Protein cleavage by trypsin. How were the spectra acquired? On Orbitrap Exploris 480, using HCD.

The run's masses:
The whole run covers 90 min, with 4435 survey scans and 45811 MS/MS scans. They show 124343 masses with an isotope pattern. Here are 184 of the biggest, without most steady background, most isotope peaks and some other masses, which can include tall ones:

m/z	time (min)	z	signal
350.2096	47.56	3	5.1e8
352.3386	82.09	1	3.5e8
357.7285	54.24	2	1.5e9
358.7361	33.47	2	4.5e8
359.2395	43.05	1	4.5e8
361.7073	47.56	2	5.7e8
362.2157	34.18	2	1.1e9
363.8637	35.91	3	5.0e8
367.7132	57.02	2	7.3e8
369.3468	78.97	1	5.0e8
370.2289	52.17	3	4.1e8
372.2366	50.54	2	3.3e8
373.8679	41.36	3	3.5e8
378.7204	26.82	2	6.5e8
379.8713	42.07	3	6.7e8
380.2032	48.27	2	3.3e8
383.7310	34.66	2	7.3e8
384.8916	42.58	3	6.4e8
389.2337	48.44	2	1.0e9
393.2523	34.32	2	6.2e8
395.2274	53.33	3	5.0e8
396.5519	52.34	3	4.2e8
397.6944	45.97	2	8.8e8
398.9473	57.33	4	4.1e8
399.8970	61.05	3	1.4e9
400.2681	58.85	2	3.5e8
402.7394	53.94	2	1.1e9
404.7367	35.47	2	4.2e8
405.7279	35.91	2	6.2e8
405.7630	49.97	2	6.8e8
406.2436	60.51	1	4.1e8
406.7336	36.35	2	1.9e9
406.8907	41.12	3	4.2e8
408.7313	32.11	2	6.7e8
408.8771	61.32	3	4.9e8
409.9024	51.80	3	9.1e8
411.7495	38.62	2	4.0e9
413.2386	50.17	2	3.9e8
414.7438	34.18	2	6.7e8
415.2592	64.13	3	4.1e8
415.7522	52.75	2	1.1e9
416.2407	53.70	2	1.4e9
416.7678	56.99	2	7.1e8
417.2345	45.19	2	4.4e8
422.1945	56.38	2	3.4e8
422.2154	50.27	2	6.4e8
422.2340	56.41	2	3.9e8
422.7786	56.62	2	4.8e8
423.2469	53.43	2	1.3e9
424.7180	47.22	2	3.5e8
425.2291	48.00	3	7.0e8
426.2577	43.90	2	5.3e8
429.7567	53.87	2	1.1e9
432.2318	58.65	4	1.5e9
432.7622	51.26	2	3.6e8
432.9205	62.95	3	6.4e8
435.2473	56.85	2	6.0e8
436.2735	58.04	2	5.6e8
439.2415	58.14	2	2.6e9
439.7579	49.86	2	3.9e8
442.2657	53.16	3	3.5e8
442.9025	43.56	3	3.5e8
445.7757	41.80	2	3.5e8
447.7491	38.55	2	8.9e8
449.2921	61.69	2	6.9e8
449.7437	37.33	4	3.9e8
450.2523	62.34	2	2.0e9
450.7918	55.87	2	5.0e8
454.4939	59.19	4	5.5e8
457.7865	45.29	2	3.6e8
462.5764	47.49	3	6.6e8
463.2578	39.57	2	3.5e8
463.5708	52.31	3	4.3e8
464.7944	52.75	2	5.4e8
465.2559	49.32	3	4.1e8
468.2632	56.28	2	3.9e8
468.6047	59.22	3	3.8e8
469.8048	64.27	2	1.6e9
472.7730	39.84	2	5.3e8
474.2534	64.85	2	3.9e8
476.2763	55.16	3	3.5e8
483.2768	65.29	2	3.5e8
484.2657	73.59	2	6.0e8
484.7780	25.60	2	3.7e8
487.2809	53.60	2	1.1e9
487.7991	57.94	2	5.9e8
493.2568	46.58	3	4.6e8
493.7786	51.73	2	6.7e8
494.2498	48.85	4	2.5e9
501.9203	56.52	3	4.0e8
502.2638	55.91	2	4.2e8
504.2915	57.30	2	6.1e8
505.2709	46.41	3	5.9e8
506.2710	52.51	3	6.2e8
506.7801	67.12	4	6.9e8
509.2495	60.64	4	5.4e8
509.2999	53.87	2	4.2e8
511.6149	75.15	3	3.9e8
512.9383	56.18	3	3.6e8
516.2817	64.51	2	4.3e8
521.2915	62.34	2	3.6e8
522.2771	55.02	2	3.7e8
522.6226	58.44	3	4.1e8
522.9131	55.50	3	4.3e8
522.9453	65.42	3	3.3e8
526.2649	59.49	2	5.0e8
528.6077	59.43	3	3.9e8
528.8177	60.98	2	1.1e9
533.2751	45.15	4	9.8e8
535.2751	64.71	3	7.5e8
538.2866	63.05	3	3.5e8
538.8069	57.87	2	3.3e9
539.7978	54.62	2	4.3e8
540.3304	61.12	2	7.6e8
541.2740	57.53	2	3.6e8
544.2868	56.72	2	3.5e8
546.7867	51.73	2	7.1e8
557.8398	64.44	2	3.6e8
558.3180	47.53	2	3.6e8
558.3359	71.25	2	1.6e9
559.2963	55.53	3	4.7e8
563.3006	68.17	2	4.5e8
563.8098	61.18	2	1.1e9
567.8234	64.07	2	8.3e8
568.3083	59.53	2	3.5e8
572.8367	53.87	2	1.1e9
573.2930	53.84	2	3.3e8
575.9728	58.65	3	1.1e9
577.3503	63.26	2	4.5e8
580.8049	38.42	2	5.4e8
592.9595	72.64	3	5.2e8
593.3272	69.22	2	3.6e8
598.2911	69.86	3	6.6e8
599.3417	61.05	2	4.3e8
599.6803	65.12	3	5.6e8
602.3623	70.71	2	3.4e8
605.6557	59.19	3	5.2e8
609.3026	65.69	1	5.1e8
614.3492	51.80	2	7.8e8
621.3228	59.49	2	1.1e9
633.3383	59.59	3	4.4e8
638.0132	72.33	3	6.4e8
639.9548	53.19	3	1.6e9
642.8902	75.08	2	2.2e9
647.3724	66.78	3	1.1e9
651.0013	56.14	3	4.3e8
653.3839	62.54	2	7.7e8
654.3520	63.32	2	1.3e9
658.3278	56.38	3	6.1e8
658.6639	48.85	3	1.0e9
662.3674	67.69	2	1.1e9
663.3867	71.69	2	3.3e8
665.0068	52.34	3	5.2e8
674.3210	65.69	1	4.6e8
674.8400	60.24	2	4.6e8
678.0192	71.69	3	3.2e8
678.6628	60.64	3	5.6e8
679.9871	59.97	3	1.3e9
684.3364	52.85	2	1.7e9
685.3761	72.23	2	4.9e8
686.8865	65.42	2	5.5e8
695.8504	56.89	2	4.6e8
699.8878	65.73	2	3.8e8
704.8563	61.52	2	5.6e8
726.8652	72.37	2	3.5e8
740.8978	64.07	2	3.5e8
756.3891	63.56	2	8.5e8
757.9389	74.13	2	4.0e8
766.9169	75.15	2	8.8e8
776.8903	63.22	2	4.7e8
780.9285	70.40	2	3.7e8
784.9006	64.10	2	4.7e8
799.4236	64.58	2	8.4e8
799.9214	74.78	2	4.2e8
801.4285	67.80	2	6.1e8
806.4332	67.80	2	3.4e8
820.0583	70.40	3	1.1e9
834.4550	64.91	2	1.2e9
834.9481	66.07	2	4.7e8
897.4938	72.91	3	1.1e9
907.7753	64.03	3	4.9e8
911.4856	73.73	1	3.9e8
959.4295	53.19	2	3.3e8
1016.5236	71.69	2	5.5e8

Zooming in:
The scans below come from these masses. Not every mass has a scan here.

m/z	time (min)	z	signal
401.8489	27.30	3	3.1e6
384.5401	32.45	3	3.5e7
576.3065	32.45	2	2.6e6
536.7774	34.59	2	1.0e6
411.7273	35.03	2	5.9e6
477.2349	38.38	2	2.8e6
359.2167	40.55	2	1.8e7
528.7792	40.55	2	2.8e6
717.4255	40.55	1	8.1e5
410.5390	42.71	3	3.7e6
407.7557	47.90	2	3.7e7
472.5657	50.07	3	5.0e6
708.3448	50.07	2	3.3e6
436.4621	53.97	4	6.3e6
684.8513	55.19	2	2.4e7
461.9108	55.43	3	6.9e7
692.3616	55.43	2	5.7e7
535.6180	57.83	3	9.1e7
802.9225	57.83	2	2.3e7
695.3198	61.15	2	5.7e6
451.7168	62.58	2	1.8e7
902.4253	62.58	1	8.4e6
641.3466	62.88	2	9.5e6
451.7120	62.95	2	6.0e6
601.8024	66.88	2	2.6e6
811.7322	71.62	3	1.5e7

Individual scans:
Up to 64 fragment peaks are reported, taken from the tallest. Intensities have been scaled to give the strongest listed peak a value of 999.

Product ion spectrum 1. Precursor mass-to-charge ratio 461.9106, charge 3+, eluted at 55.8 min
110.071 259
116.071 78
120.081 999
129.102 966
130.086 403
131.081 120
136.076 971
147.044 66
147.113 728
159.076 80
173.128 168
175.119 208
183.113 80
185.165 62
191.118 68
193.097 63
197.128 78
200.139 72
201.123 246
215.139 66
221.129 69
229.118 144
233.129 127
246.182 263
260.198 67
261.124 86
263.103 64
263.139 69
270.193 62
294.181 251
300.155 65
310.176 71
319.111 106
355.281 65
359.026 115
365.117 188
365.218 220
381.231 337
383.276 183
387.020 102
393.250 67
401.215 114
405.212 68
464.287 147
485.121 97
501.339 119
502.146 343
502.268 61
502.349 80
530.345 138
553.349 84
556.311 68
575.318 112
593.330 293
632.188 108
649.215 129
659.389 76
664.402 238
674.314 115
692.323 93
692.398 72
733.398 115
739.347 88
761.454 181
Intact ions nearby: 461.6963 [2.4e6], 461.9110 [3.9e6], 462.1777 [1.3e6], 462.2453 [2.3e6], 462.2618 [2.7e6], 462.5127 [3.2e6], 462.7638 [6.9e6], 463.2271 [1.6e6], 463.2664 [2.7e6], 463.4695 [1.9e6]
Matched peaks:
  147.113 y1
  294.181 y2
  365.218 y3
  183.113 y3^2
  464.287 y4
  593.330 y5
  692.398 y6
  200.139 b2
  692.323 b6
  129.102 y1-H2O
  130.086 y1-NH3
  575.318 y5-H2O
  674.314 b6-H2O
  300.155 int EVA
  120.081 immonium F
Rank 1: AKFDETVEVAFK (0.99)
Likely co-fragmented peptide: RLLFETFKEEGHLVK [z=4] - y2 246.182, b2 270.193, b3 383.276, b4 530.345, y5 553.349, b5 659.389

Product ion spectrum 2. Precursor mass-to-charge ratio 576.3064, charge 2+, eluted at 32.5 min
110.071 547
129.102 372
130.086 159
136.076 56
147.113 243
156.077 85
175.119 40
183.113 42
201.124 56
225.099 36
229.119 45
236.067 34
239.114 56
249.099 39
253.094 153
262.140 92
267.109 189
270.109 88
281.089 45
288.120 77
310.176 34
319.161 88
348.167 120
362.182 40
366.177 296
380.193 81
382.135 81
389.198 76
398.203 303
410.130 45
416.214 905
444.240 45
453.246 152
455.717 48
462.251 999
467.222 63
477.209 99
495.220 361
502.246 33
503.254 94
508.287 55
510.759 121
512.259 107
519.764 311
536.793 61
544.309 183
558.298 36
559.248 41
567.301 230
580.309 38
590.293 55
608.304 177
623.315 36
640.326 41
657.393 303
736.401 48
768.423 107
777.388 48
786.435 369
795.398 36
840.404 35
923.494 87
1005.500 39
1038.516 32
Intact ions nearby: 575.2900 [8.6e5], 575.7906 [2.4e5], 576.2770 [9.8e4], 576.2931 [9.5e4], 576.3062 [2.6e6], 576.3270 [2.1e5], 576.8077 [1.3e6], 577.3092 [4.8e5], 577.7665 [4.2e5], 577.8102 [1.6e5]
Matched peaks:
  147.113 y1
  262.140 y2
  319.161 y3
  416.214 y4
  544.309 y5
  657.393 y6
  786.435 y7
  923.494 y8
  462.251 y8^2
  1038.516 y9
  519.764 y9^2
  229.119 b2
  366.177 b3
  495.220 b4
  608.304 b5
  736.401 b6
  1005.500 b9
  503.254 b9^2
  129.102 y1-H2O
  130.086 y1-NH3
  398.203 y4-H2O
  768.423 y7-H2O
  453.246 y8-H2O^2
  510.759 y9-H2O^2
  348.167 b3-H2O
  477.209 b4-H2O
  590.293 b5-H2O
  201.124 a2
  467.222 a4
  580.309 a5
  567.301 precursor-H2O^2
  225.099 int DH-CO
  239.114 int HE-CO
  249.099 int HE-H2O
  253.094 int DH
  267.109 int HE
  270.109 int PGD
  362.182 int HEL-H2O
  380.193 int HEL
  382.135 int DHE
  508.287 int HELK
  110.071 immonium H
Rank 1: LDHELKPGDK (0.99)

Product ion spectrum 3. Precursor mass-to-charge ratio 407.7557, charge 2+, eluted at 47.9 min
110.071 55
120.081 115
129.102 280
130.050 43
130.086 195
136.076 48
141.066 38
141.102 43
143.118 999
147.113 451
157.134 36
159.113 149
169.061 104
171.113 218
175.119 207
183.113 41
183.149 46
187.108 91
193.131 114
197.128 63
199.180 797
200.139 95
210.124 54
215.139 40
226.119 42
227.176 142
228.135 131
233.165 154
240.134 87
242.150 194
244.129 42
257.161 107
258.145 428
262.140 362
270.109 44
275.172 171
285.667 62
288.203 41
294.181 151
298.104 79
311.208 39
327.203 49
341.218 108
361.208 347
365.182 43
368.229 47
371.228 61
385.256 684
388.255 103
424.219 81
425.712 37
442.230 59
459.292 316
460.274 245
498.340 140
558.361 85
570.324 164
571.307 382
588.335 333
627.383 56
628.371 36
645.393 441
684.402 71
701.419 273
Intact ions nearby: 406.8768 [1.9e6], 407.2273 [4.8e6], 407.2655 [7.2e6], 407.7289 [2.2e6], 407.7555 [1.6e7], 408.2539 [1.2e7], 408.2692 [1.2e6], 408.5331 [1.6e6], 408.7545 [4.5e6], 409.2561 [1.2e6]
Matched peaks:
  147.113 y1
  275.172 y2
  388.255 y3
  459.292 y4
  588.335 y5
  701.419 y6
  227.176 b2
  129.102 y1-H2O
  130.086 y1-NH3
  257.161 y2-H2O
  258.145 y2-NH3
  371.228 y3-NH3
  570.324 y5-H2O
  571.307 y5-NH3
  285.667 y5-H2O^2
  199.180 a2
  442.230 int EALQ
Rank 1: LLEALQK (0.55) or LLQVVDK (0.35)

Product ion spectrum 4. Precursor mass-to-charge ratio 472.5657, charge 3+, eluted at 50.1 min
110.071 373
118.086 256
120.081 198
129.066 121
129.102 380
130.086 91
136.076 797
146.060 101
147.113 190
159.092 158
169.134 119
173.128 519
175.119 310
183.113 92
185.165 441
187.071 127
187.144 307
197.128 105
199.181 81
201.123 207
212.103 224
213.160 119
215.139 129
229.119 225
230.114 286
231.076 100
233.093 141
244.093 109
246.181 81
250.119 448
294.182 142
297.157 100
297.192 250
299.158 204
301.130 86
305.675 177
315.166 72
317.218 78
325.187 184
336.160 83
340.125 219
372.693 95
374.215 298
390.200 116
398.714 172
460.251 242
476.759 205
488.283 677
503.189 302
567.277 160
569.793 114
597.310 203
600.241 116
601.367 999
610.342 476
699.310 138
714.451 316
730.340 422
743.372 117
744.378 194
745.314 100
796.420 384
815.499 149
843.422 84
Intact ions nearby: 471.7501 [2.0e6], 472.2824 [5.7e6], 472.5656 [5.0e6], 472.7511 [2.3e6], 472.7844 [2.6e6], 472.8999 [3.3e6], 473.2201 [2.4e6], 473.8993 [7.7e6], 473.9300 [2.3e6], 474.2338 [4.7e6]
Matched peaks:
  175.119 y1
  374.215 y3
  610.342 y5
  305.675 y5^2
  796.420 y6
  398.714 y6^2
  476.759 y8^2
  569.793 y10^2
  390.200 y6-NH3^2
  503.189 b5-H2O
  250.119 a2
  244.093 int GEG
  110.071 immonium H
  136.076 immonium Y
  159.092 immonium W
Rank 1: NYGEGVWHVAQR (0.99)

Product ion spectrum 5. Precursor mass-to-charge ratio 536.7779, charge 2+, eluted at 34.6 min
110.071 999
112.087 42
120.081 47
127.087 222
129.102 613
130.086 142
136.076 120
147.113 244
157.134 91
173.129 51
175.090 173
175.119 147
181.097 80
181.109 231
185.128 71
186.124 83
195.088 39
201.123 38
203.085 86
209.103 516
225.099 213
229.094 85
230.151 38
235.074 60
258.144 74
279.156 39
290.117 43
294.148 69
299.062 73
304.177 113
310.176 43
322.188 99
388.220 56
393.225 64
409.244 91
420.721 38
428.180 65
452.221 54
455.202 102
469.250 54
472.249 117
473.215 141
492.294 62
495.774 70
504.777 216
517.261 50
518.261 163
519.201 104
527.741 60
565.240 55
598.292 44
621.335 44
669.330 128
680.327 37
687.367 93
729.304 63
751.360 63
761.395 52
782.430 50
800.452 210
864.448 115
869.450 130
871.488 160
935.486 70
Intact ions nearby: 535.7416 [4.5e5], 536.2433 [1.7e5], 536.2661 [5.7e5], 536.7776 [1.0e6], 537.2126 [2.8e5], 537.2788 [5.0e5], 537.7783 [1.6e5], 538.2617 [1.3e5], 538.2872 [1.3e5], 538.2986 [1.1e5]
Matched peaks:
  147.113 y1
  294.148 y2
  452.221 y4
  680.327 y6
  751.360 y7
  864.448 y8
  935.486 y9
  209.103 b2
  322.188 b3
  393.225 b4
  492.294 b5
  621.335 b6
  129.102 y1-H2O
  130.086 y1-NH3
  230.151 y2-CH4SO
  388.220 y4-CH4SO
  517.261 y5-CH4SO
  687.367 y7-CH4SO
  800.452 y8-CH4SO
  871.488 y9-CH4SO
  304.177 b3-H2O
  761.395 b8-H2O
  181.109 a2
  504.777 precursor-CH4SO^2
  110.071 immonium H
Rank 1: HALAVEGTM[+15.9949]K (0.99)

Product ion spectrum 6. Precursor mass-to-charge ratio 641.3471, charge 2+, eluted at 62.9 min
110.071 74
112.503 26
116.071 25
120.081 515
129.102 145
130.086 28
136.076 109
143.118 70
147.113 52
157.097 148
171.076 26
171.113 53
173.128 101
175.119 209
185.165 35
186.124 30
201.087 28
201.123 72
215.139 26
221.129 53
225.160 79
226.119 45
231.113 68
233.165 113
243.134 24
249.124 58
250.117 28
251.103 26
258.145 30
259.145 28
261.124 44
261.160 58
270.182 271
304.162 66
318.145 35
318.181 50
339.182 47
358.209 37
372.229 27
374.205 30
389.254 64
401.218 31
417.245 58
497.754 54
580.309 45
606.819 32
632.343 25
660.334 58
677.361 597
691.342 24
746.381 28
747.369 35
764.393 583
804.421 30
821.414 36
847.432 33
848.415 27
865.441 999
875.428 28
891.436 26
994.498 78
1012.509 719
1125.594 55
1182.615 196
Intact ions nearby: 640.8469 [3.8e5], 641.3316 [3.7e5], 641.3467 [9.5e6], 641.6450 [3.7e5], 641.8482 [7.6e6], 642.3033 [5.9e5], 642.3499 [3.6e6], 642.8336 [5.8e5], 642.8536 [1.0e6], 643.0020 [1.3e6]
Matched peaks:
  175.119 y1
  304.162 y2
  580.309 y4
  677.361 y5
  339.182 y5^2
  764.393 y6
  1012.509 y8
  1125.594 y9
  1182.615 y10
  157.097 b2
  270.182 b3
  417.245 b4
  865.441 b8
  660.334 y5-NH3
  746.381 y6-H2O
  747.369 y6-NH3
  848.415 y7-NH3
  994.498 y8-H2O
  497.754 y8-H2O^2
  847.432 b8-H2O
  129.102 a2
  389.254 a4
  632.343 precursor-H2O^2
  143.118 int GL-CO
  171.113 int GL
  215.139 int IE-CO
  221.129 int FT-CO
  231.113 int FT-H2O
  233.165 int LF-CO
  243.134 int IE
  249.124 int FT
  261.124 int PY
  261.160 int LF
  318.181 int GLF
  374.205 int PYI
  120.081 immonium F
  136.076 immonium Y
Rank 1: VGLFTSPYIER (0.99)

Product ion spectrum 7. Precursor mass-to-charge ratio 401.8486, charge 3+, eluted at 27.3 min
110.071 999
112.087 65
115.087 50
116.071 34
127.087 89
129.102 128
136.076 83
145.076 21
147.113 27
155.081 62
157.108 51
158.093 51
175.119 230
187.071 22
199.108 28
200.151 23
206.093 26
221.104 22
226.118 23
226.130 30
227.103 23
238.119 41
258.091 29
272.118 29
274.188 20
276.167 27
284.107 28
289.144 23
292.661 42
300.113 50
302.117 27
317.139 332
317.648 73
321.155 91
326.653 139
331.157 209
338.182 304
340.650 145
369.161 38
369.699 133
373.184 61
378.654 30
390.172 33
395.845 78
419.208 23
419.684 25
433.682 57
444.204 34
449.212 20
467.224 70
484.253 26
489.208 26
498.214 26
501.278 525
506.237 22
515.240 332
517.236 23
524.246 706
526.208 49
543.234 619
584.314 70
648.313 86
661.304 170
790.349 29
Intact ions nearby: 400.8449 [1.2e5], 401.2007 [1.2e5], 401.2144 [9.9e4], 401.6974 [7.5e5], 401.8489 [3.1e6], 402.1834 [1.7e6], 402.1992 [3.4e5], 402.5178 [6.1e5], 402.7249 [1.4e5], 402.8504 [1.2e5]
Matched peaks:
  175.119 y1
  338.182 y2
  467.224 y3
  524.246 y4
  661.304 y5
  331.157 y5^2
  790.349 y6
  444.204 y7^2
  317.139 b2
  543.234 b4
  272.118 b4^2
  340.650 b5^2
  369.161 b6^2
  433.682 b7^2
  157.108 y1-H2O
  158.093 y1-NH3
  321.155 y2-NH3
  449.212 y3-H2O
  506.237 y4-H2O
  300.113 b2-NH3
  526.208 b4-NH3
  289.144 a2
  515.240 a4
  395.845 precursor-H2O^3
  187.071 int GE
  199.108 int PE-CO
  227.103 int PE
  258.091 int C[+57.0215]P
  110.071 immonium H
  112.087 immonium R-NH3
  136.076 immonium Y
Rank 1: RC[+57.0215]PEHGEYR (0.99)

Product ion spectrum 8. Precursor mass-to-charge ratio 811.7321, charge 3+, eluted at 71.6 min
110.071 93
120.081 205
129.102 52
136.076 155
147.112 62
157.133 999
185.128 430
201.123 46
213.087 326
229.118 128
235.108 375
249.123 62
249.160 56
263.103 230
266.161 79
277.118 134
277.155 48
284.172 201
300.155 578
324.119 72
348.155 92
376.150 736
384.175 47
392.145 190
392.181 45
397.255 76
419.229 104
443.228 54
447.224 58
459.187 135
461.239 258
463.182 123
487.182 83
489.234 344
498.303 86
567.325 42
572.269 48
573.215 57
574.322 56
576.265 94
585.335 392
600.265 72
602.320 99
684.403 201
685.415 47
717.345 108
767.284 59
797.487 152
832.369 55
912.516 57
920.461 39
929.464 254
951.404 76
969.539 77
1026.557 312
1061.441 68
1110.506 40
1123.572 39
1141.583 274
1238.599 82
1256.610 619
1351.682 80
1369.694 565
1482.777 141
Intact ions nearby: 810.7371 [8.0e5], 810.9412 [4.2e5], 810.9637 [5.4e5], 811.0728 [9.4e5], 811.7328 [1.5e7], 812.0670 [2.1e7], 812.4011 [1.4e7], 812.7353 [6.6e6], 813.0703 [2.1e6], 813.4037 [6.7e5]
Matched peaks:
  147.112 y1
  284.172 y2
  397.255 y3
  498.303 y4
  585.335 y5
  684.403 y6
  797.487 y7
  912.516 y8
  969.539 y9
  1026.557 y10
  1141.583 y11
  1256.610 y12
  1369.694 y13
  1482.777 y14
  929.464 y17^2
  185.128 b2
  300.155 b3
  447.224 b4
  576.265 b5
  951.404 b8
  129.102 y1-H2O
  266.161 y2-H2O
  567.325 y5-H2O
  1123.572 y11-H2O
  1238.599 y12-H2O
  1351.682 y13-H2O
  920.461 y17-H2O^2
  157.133 a2
  419.229 a4
  201.123 int LD-CO
  213.087 int PD
  229.118 int LD
  235.108 int DF-CO
  249.123 int FE-CO
  249.160 int YI-CO
  263.103 int DF
  277.118 int FE
  277.155 int YI
  376.150 int PDY
  392.145 int DFE
  392.181 int DYI
  489.234 int PDYI
  602.320 int PDYII
  717.345 int PDYIID
  110.071 immonium H
  120.081 immonium F
  136.076 immonium Y
Rank 1: ALDFEPDYIIDDGGDLVSTLHK (0.99)

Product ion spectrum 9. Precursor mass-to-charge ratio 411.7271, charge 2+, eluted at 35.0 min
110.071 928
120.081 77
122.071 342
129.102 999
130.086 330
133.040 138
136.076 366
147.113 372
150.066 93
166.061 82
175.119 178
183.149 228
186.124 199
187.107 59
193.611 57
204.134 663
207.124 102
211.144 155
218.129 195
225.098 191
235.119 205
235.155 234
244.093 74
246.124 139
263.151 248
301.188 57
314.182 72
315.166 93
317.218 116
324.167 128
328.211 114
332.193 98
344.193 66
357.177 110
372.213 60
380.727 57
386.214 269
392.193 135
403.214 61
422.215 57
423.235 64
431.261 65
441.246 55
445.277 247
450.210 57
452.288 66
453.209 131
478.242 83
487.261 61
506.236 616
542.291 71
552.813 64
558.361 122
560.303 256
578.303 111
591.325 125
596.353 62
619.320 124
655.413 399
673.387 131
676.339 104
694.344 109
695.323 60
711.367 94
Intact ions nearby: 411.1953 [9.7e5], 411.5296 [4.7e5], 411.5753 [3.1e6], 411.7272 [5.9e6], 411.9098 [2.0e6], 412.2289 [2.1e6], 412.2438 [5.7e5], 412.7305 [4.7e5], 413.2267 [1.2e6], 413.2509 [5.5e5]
Matched peaks: no assignments
Rank 1: not identified
Some peaks fit a peptide that may have been co-isolated: KGGTPHPILQGK [z=3] - y1 147.113, b2 186.124, y2 204.134, y3 332.193, b4 344.193, b5 441.246, y4 445.277, y5 558.361, b6 578.303, y6 655.413

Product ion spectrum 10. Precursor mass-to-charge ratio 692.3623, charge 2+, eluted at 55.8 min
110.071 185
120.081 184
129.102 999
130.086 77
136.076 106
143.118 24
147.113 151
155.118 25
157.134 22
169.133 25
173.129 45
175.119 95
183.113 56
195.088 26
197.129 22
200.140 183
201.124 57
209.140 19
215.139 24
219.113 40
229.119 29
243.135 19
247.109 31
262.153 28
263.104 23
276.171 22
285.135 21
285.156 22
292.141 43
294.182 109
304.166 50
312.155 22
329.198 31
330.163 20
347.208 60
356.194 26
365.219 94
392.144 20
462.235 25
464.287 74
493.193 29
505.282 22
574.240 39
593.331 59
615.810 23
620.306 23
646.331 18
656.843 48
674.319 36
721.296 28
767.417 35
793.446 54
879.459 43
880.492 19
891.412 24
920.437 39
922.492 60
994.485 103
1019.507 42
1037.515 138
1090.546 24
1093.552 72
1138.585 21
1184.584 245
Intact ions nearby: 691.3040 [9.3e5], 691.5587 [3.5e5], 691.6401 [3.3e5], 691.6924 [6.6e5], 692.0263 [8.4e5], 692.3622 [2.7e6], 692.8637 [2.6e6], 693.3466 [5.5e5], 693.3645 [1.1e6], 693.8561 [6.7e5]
The same neutral mass as scan 1, in a different charge state and at about the same time. Shared peaks include that scan's b2, y1, y2, y3, y4 and y5.
Matched peaks:
  147.113 y1
  294.182 y2
  365.219 y3
  464.287 y4
  593.331 y5
  793.446 y7
  922.492 y8
  1037.515 y9
  1184.584 y10
  656.843 y11^2
  200.140 b2
  347.208 b3
  462.235 b4
  920.437 b8
  1019.507 b9
  1090.546 b10
  129.102 y1-H2O
  130.086 y1-NH3
  276.171 y2-H2O
  183.113 b2-NH3
  329.198 b3-H2O
  674.319 b6-H2O
  173.129 int TV-CO
  201.124 int TV
  219.113 int AF
  229.119 int VE
  263.104 int FD
  392.144 int FDE
  493.193 int FDET
  120.081 immonium F
Rank 1: AKFDETVEVAFK (0.99)

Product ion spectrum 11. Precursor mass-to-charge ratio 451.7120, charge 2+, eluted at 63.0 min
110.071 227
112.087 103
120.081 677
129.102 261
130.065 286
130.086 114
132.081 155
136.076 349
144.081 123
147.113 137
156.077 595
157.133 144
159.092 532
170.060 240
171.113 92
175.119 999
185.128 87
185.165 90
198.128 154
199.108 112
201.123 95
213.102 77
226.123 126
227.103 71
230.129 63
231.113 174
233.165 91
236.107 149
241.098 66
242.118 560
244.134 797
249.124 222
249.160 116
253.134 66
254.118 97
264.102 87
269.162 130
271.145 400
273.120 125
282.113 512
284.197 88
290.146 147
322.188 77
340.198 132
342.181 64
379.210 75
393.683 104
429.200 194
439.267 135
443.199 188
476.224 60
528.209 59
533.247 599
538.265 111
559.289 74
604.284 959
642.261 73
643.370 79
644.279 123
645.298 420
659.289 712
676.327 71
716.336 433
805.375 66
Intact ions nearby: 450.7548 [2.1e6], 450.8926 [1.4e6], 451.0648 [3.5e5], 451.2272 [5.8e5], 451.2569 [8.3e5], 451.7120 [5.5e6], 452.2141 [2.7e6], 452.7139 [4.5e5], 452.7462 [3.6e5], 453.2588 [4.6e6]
Matched peaks:
  147.113 y1
  676.327 y5
  805.375 y6
  227.103 b2
  528.209 b4
  129.102 y1-H2O
  130.086 y1-NH3
  199.108 a2
  443.199 precursor-NH3^2
  159.092 immonium W
Rank 1: PEWDVEK (0.45)

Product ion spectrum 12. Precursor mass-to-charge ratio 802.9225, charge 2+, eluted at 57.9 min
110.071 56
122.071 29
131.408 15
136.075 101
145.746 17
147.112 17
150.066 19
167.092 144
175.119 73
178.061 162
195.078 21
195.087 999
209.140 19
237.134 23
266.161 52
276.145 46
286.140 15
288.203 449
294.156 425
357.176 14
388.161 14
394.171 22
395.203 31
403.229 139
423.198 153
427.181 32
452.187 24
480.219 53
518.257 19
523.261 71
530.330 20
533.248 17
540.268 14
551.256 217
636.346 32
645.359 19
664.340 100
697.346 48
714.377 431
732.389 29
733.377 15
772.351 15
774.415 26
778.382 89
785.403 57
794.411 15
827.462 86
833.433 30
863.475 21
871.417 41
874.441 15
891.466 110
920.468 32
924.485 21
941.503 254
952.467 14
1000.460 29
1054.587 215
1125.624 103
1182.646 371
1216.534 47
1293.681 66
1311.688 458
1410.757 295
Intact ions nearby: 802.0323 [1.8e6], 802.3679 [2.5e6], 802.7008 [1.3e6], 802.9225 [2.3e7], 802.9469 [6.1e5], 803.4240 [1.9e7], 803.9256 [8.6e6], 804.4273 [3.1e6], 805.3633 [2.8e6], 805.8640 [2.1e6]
Matched peaks:
  175.119 y1
  288.203 y2
  403.229 y3
  518.257 y4
  714.377 y6
  827.462 y7
  941.503 y8
  1054.587 y9
  1125.624 y10
  1182.646 y11
  1311.688 y12
  1410.757 y13
  774.415 y14^2
  195.087 b2
  294.156 b3
  423.198 b4
  480.219 b5
  551.256 b6
  664.340 b7
  778.382 b8
  891.466 b9
  697.346 y6-NH3
  924.485 y8-NH3
  1293.681 y12-H2O
  276.145 b3-H2O
  533.248 b6-H2O
  874.441 b9-NH3
  167.092 a2
  266.161 a3
  395.203 a4
  523.261 a6
  636.346 a7
  863.475 a9
  794.411 precursor-NH3^2
  209.140 int HV-CO
  237.134 int HV
  286.140 int VEG
  357.176 int VEGA
  427.181 int PVDD
  540.268 int PVDDL
  110.071 immonium H
Rank 1: GHVEGAINIPVDDLR (0.99)

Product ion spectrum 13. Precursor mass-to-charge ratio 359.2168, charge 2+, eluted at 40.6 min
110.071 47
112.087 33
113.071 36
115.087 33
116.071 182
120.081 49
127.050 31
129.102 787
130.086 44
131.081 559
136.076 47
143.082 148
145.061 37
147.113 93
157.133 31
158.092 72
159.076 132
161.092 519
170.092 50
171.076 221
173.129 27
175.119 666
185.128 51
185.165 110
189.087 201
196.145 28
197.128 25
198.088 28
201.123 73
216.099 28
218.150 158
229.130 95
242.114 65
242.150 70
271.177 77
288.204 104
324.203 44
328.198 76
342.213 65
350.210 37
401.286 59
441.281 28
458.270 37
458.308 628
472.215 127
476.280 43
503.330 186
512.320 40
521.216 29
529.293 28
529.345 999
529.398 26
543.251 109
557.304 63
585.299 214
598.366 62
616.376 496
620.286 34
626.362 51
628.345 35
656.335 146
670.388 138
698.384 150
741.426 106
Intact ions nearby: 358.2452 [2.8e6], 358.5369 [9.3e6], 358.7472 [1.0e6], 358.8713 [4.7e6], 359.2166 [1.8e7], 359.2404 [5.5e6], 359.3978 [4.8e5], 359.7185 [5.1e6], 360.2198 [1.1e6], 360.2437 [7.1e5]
Matched peaks:
  175.119 y1
  288.204 y2
  401.286 y3
  458.308 y4
  529.345 y5
  616.376 y6
  189.087 b2
  158.092 y1-NH3
  271.177 y2-NH3
  441.281 y4-NH3
  512.320 y5-NH3
  598.366 y6-H2O
  171.076 b2-H2O
  242.114 b3-H2O
  161.092 a2
  350.210 precursor-H2O^2
  131.081 int SA-CO
  159.076 int SA
  198.088 int SAG-H2O
  216.099 int SAG
  242.150 int AGL
  112.087 immonium R-NH3
Rank 1: TSAGLIR (0.98)

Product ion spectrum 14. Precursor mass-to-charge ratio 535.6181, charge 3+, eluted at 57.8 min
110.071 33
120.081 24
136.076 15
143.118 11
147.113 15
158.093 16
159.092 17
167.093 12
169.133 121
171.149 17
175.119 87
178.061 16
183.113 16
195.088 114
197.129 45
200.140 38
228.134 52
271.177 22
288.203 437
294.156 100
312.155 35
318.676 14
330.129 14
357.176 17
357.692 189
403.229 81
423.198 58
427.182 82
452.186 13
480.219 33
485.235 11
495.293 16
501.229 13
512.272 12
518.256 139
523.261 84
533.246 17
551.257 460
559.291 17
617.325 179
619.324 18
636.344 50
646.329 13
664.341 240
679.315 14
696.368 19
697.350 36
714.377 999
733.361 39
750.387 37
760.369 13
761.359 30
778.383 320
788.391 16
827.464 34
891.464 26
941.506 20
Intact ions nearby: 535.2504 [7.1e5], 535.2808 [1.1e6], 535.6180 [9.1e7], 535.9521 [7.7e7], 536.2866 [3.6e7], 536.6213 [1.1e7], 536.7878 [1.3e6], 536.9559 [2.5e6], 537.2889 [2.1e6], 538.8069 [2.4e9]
The same neutral mass as scan 12, in a different charge state and at about the same time. Shared peaks include that scan's b9, y1, y2, y3, y4, y6, y7 and y8.
Matched peaks:
  175.119 y1
  288.203 y2
  403.229 y3
  518.256 y4
  617.325 y5
  714.377 y6
  357.692 y6^2
  827.464 y7
  941.506 y8
  195.088 b2
  294.156 b3
  423.198 b4
  480.219 b5
  551.257 b6
  664.341 b7
  778.383 b8
  891.464 b9
  158.093 y1-NH3
  271.177 y2-NH3
  501.229 y4-NH3
  696.368 y6-H2O
  697.350 y6-NH3
  533.246 b6-H2O
  646.329 b7-H2O
  760.369 b8-H2O
  761.359 b8-NH3
  167.093 a2
  523.261 a6
  636.344 a7
  750.387 a8
  169.133 int PV-CO
  197.129 int PV
  200.140 int IN-CO
  228.134 int IN
  312.155 int PVD
  330.129 int VDD
  357.176 int VEGA
  427.182 int PVDD
  110.071 immonium H
Rank 1: GHVEGAINIPVDDLR (0.99)

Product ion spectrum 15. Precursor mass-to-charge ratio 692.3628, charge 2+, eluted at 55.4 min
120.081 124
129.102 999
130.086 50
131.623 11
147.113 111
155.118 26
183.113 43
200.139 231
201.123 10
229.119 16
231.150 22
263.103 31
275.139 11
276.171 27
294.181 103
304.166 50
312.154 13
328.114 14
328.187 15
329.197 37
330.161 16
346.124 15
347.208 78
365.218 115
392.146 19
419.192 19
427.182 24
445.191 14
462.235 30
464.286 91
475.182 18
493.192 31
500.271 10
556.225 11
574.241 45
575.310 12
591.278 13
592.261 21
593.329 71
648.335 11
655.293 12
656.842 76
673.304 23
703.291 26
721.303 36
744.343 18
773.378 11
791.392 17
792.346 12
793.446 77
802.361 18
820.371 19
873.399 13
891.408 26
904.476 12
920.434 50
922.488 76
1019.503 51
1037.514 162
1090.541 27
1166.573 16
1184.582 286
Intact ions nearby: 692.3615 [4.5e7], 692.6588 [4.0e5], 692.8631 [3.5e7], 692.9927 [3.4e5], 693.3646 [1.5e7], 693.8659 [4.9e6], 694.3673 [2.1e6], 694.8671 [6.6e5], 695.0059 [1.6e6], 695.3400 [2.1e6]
The same precursor as scan 10 and at about the same time. Shared peaks include that scan's y3, y4, y5, y7, y8, y9, y10 and y11^2.
Matched peaks:
  147.113 y1
  294.181 y2
  365.218 y3
  464.286 y4
  593.329 y5
  793.446 y7
  922.488 y8
  1037.514 y9
  1184.582 y10
  656.842 y11^2
  200.139 b2
  347.208 b3
  462.235 b4
  591.278 b5
  791.392 b7
  920.434 b8
  1019.503 b9
  1090.541 b10
  129.102 y1-H2O
  130.086 y1-NH3
  276.171 y2-H2O
  904.476 y8-H2O
  1166.573 y10-H2O
  648.335 y11-NH3^2
  183.113 b2-NH3
  329.197 b3-H2O
  773.378 b7-H2O
  201.123 int TV
  229.119 int VE
  263.103 int FD
  328.114 int DET-H2O
  328.187 int VEV
  346.124 int DET
  392.146 int FDE
  445.191 int DETV
  493.192 int FDET
  120.081 immonium F
Rank 1: AKFDETVEVAFK (0.99)

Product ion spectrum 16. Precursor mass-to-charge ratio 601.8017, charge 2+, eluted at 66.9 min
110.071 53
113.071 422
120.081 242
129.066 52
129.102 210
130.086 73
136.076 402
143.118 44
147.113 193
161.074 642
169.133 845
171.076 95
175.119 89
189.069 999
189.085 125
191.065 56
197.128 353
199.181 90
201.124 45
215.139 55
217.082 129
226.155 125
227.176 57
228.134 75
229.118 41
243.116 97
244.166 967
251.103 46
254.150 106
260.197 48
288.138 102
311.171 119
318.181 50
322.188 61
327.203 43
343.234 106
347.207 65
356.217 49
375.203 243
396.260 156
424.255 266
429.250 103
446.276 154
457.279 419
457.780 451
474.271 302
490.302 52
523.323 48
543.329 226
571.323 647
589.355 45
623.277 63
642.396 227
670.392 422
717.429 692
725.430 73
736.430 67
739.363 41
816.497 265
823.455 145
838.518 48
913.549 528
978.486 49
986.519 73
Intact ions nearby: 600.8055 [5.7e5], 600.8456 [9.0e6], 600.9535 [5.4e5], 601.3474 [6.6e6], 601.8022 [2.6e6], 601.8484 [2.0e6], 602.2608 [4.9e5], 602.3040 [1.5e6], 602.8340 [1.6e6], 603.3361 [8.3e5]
Matched peaks:
  147.113 y1
  260.197 y2
  589.355 y5
  736.430 y6
  823.455 y7
  986.519 y8
  217.082 b2
  129.102 y1-H2O
  130.086 y1-NH3
  189.085 a2
  120.081 immonium F
  136.076 immonium Y
Rank 1: TDYSFTDLLK (0.90)

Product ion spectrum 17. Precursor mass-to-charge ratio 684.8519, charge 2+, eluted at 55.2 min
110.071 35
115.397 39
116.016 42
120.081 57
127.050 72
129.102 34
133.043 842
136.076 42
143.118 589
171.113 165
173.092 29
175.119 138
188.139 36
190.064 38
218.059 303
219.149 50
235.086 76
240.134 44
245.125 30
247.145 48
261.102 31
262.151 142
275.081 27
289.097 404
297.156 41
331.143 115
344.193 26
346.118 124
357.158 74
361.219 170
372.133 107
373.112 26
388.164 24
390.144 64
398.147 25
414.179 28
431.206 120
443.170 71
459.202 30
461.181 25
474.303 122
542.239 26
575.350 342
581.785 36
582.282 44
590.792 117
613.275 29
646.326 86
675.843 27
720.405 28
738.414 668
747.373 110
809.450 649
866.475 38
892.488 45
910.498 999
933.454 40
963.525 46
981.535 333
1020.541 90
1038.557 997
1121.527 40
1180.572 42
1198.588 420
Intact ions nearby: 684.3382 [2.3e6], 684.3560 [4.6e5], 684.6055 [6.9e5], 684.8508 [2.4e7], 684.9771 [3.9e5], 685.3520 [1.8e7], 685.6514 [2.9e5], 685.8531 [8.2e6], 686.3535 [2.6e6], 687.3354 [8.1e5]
Matched peaks:
  175.119 y1
  262.151 y2
  361.219 y3
  474.303 y4
  575.350 y5
  738.414 y6
  809.450 y7
  910.498 y8
  981.535 y9
  1038.557 y10
  1198.588 y11
  171.113 b2
  331.143 b3
  388.164 b4
  459.202 b5
  245.125 y2-NH3
  344.193 y3-NH3
  720.405 y6-H2O
  892.488 y8-H2O
  963.525 y9-H2O
  1020.541 y10-H2O
  1180.572 y11-H2O
  590.792 y11-H2O^2
  542.239 b6-H2O
  613.275 b7-H2O
  143.118 a2
  431.206 a5
  675.843 precursor-H2O^2
  173.092 int AT
  190.064 int C[+57.0215]G-CO
  218.059 int C[+57.0215]G
  289.097 int C[+57.0215]GA
  390.144 int C[+57.0215]GAT
  133.043 immonium C(cam)
  136.076 immonium Y
Rank 1: GIC[+57.0215]GATAYTIVSR (0.99)
Likely co-fragmented peptide: VFTSWTGGGAAASR [z=2] - b2 247.145, y8 646.326, y9 747.373, y10 933.454, y12 1121.527

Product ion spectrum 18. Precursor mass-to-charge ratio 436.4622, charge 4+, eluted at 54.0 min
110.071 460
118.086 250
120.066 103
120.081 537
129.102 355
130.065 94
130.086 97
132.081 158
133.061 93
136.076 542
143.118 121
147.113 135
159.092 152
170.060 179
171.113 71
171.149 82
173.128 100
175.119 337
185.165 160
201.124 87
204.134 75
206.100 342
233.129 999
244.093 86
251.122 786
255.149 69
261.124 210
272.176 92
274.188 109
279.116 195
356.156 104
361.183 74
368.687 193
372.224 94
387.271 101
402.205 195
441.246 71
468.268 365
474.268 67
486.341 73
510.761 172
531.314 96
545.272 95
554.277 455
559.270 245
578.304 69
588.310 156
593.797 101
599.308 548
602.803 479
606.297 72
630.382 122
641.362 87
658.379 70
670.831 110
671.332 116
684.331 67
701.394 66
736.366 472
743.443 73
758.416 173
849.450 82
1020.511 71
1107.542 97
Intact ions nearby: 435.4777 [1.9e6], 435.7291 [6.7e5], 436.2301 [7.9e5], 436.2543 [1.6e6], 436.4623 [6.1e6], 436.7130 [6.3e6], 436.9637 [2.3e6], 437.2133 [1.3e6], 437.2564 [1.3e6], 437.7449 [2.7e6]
Matched peaks:
  175.119 y1
  274.188 y2
  468.268 y4
  599.308 y5
  736.366 y6
  368.687 y6^2
  849.450 y7
  1020.511 y9
  510.761 y9^2
  1107.542 y10
  554.277 y10^2
  602.803 y11^2
  402.205 y11^3
  684.331 y12^2
  279.116 b2
  545.272 y10-H2O^2
  593.797 y11-H2O^2
  251.122 a2
  233.129 int PY-CO
  261.124 int PY
  356.156 int PSGN
  606.297 int PSGNLH
  110.071 immonium H
  120.081 immonium F
  136.076 immonium Y
Rank 1: MFPYPSGNLHMGHVR (0.99)

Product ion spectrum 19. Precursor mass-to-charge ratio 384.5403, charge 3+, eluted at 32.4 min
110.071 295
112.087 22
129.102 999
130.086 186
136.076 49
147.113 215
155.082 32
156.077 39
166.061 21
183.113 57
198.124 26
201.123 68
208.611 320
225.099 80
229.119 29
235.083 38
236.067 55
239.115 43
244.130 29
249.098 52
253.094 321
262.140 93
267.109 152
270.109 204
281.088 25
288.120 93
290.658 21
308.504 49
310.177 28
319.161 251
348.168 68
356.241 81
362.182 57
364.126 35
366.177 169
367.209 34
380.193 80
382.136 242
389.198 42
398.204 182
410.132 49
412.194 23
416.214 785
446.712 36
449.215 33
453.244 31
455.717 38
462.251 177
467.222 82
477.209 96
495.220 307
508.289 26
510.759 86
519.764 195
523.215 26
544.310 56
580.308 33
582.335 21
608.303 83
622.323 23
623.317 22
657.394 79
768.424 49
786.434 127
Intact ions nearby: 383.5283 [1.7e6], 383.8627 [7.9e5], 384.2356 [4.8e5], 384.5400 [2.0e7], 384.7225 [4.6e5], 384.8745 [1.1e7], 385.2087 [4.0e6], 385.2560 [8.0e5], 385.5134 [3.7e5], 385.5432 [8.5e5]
Same neutral mass as scan 2, in a different charge state and at about the same time. Shared peaks include scan 2's y2, y3, y4, y5, y6, y7, y8^2 and y9^2.
Matched peaks:
  147.113 y1
  262.140 y2
  319.161 y3
  416.214 y4
  208.611 y4^2
  544.310 y5
  657.394 y6
  786.434 y7
  462.251 y8^2
  308.504 y8^3
  519.764 y9^2
  229.119 b2
  366.177 b3
  495.220 b4
  608.303 b5
  129.102 y1-H2O
  130.086 y1-NH3
  244.130 y2-H2O
  398.204 y4-H2O
  768.424 y7-H2O
  453.244 y8-H2O^2
  510.759 y9-H2O^2
  348.168 b3-H2O
  477.209 b4-H2O
  201.123 a2
  467.222 a4
  580.308 a5
  155.082 int PG
  225.099 int DH-CO
  239.115 int HE-CO
  249.098 int HE-H2O
  253.094 int DH
  267.109 int HE
  270.109 int PGD
  362.182 int HEL-H2O
  364.126 int DHE-H2O
  380.193 int HEL
  382.136 int DHE
  508.289 int HELK
  110.071 immonium H
Rank 1: LDHELKPGDK (0.99)

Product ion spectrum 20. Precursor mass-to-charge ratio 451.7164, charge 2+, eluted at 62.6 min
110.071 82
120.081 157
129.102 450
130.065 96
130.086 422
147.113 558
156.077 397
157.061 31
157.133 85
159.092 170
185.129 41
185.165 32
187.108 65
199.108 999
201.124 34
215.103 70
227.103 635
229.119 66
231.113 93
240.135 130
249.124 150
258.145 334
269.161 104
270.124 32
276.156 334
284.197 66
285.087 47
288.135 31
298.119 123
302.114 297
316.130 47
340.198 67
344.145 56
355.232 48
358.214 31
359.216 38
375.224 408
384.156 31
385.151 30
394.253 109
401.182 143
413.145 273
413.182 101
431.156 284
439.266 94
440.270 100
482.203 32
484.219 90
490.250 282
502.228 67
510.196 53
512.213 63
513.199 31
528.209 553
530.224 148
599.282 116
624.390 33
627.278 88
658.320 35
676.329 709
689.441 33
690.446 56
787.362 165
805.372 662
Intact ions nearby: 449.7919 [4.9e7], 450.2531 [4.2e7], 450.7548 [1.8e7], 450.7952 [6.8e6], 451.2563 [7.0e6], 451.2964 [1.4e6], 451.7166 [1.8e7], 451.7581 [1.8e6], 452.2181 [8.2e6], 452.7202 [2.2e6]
Matched peaks:
  147.113 y1
  276.156 y2
  375.224 y3
  490.250 y4
  676.329 y5
  805.372 y6
  227.103 b2
  413.182 b3
  528.209 b4
  627.278 b5
  129.102 y1-H2O
  130.086 y1-NH3
  258.145 y2-H2O
  658.320 y5-H2O
  787.362 y6-H2O
  510.196 b4-H2O
  199.108 a2
  599.282 a5
  187.108 int DV-CO
  201.124 int VE-CO
  215.103 int DV
  229.119 int VE
  288.135 int EW-CO
  298.119 int EW-H2O
  302.114 int WD
  316.130 int EW
  344.145 int DVE
  401.182 int WDV
  413.145 int EWD-H2O
  431.156 int EWD
  530.224 int EWDV
  159.092 immonium W
Rank 1: PEWDVEK (0.99)

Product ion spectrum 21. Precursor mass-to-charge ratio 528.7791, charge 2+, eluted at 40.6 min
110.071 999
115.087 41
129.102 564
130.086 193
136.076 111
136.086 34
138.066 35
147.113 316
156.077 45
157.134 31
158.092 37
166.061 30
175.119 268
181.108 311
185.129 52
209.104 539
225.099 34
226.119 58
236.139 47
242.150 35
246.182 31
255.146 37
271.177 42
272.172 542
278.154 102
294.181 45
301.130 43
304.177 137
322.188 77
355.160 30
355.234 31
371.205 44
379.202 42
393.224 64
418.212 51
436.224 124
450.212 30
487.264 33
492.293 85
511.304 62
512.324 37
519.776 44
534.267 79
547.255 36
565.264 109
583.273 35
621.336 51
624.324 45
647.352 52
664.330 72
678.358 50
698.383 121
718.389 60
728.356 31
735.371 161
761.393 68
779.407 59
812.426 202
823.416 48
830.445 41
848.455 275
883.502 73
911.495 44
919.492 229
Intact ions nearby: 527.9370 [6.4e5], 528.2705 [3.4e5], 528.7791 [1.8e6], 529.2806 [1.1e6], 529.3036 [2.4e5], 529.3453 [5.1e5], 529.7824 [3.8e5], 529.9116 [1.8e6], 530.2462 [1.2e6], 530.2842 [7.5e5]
Compared with scan 5, the neutral mass is about 16.00 Da lighter. Shared peaks include that scan's b2, b3, b4, b5, b6 and y1. Moved by the same mass: scan 5's y2 to 278.154, y4 to 436.224, y6 to 664.330, y7 to 735.371, y8 to 848.455.
Matched peaks:
  147.113 y1
  278.154 y2
  379.202 y3
  436.224 y4
  565.264 y5
  664.330 y6
  735.371 y7
  848.455 y8
  919.492 y9
  209.104 b2
  322.188 b3
  393.224 b4
  492.293 b5
  621.336 b6
  678.358 b7
  779.407 b8
  129.102 y1-H2O
  130.086 y1-NH3
  418.212 y4-H2O
  547.255 y5-H2O
  830.445 y8-H2O
  304.177 b3-H2O
  761.393 b8-H2O
  181.108 a2
  519.776 precursor-H2O^2
  157.134 int AL-CO
  185.129 int AL
  355.234 int ALAV
  110.071 immonium H
Rank 1: HALAVEGTMK (0.99)

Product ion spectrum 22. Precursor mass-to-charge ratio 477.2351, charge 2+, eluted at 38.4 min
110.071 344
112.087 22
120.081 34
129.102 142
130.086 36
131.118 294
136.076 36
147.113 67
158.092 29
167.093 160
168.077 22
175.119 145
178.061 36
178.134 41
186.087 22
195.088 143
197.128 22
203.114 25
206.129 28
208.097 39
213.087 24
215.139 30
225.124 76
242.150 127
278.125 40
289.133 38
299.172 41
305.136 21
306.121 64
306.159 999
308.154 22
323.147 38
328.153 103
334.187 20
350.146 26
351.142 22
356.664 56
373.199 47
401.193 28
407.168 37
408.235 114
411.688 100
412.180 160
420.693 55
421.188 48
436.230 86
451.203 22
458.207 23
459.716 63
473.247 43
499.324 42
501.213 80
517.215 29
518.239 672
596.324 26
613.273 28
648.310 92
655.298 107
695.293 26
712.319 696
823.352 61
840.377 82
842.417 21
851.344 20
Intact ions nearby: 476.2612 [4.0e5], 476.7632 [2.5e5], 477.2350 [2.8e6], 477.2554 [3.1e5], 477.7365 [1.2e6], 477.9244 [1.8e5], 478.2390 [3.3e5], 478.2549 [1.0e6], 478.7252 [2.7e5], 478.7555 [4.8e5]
Matched peaks:
  175.119 y1
  306.159 y2
  421.188 y3
  518.239 y4
  655.298 y5
  328.153 y5^2
  712.319 y6
  356.664 y6^2
  840.377 y7
  420.693 y7^2
  242.150 b2
  299.172 b3
  436.230 b4
  648.310 b6
  158.092 y1-NH3
  289.133 y2-NH3
  501.213 y4-NH3
  695.293 y6-NH3
  823.352 y7-NH3
  411.688 y7-H2O^2
  412.180 y7-NH3^2
  225.124 b2-NH3
  408.235 a4
  167.093 int GH-CO
  186.087 int QG
  195.088 int GH
  213.087 int PD
  323.147 int QGH
  350.146 int HPD
  407.168 int GHPD
  110.071 immonium H
  112.087 immonium R-NH3
Rank 1: LQGHPDMR (0.99)

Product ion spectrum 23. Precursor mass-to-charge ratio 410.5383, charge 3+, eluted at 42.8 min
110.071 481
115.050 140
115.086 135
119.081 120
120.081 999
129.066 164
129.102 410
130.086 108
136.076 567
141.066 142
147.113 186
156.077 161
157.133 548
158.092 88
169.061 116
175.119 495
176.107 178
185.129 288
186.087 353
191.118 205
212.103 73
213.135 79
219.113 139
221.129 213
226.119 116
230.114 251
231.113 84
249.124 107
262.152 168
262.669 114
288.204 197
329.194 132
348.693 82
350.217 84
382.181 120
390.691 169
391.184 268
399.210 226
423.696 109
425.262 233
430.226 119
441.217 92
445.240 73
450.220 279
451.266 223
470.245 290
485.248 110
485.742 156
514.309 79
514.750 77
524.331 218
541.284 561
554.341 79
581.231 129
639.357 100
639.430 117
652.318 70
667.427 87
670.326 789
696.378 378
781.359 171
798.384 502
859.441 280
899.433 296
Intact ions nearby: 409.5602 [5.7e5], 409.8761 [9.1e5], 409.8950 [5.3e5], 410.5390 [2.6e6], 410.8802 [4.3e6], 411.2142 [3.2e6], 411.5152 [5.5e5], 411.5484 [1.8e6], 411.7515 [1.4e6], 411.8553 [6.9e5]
Matched peaks:
  175.119 y1
  288.204 y2
  425.262 y3
  213.135 y3^2
  524.331 y4
  262.669 y4^2
  639.357 y5
  696.378 y6
  348.693 y6^2
  859.441 y7
  430.226 y7^2
  115.050 b2
  186.087 b3
  485.248 y8-H2O^2
  485.742 y8-NH3^2
  158.092 a3
  350.217 int VHI
  110.071 immonium H
  136.076 immonium Y
Rank 1: GGAGQYGDVHIR (0.99)

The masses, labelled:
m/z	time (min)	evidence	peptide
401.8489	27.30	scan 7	RC[+57.0215]PEHGEYR
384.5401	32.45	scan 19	LDHELKPGDK
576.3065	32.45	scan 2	LDHELKPGDK
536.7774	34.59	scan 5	HALAVEGTM[+15.9949]K
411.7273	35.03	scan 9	unknown
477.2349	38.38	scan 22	LQGHPDMR
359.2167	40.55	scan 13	TSAGLIR
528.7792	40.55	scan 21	HALAVEGTMK
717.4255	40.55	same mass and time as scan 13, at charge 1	TSAGLIR
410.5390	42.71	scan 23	GGAGQYGDVHIR
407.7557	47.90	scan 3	LLEALQK (uncertain)
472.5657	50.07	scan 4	NYGEGVWHVAQR
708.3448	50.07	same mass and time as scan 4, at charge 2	NYGEGVWHVAQR
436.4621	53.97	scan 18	MFPYPSGNLHMGHVR
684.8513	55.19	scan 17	GIC[+57.0215]GATAYTIVSR
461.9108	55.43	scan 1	AKFDETVEVAFK
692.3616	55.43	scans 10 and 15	AKFDETVEVAFK
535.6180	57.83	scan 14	GHVEGAINIPVDDLR
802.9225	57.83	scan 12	GHVEGAINIPVDDLR
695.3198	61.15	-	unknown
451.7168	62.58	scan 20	PEWDVEK
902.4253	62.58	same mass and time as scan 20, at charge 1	PEWDVEK
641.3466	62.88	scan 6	VGLFTSPYIER
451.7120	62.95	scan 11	PEWDVEK (only a guess)
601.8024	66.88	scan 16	TDYSFTDLLK
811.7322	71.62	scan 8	ALDFEPDYIIDDGGDLVSTLHK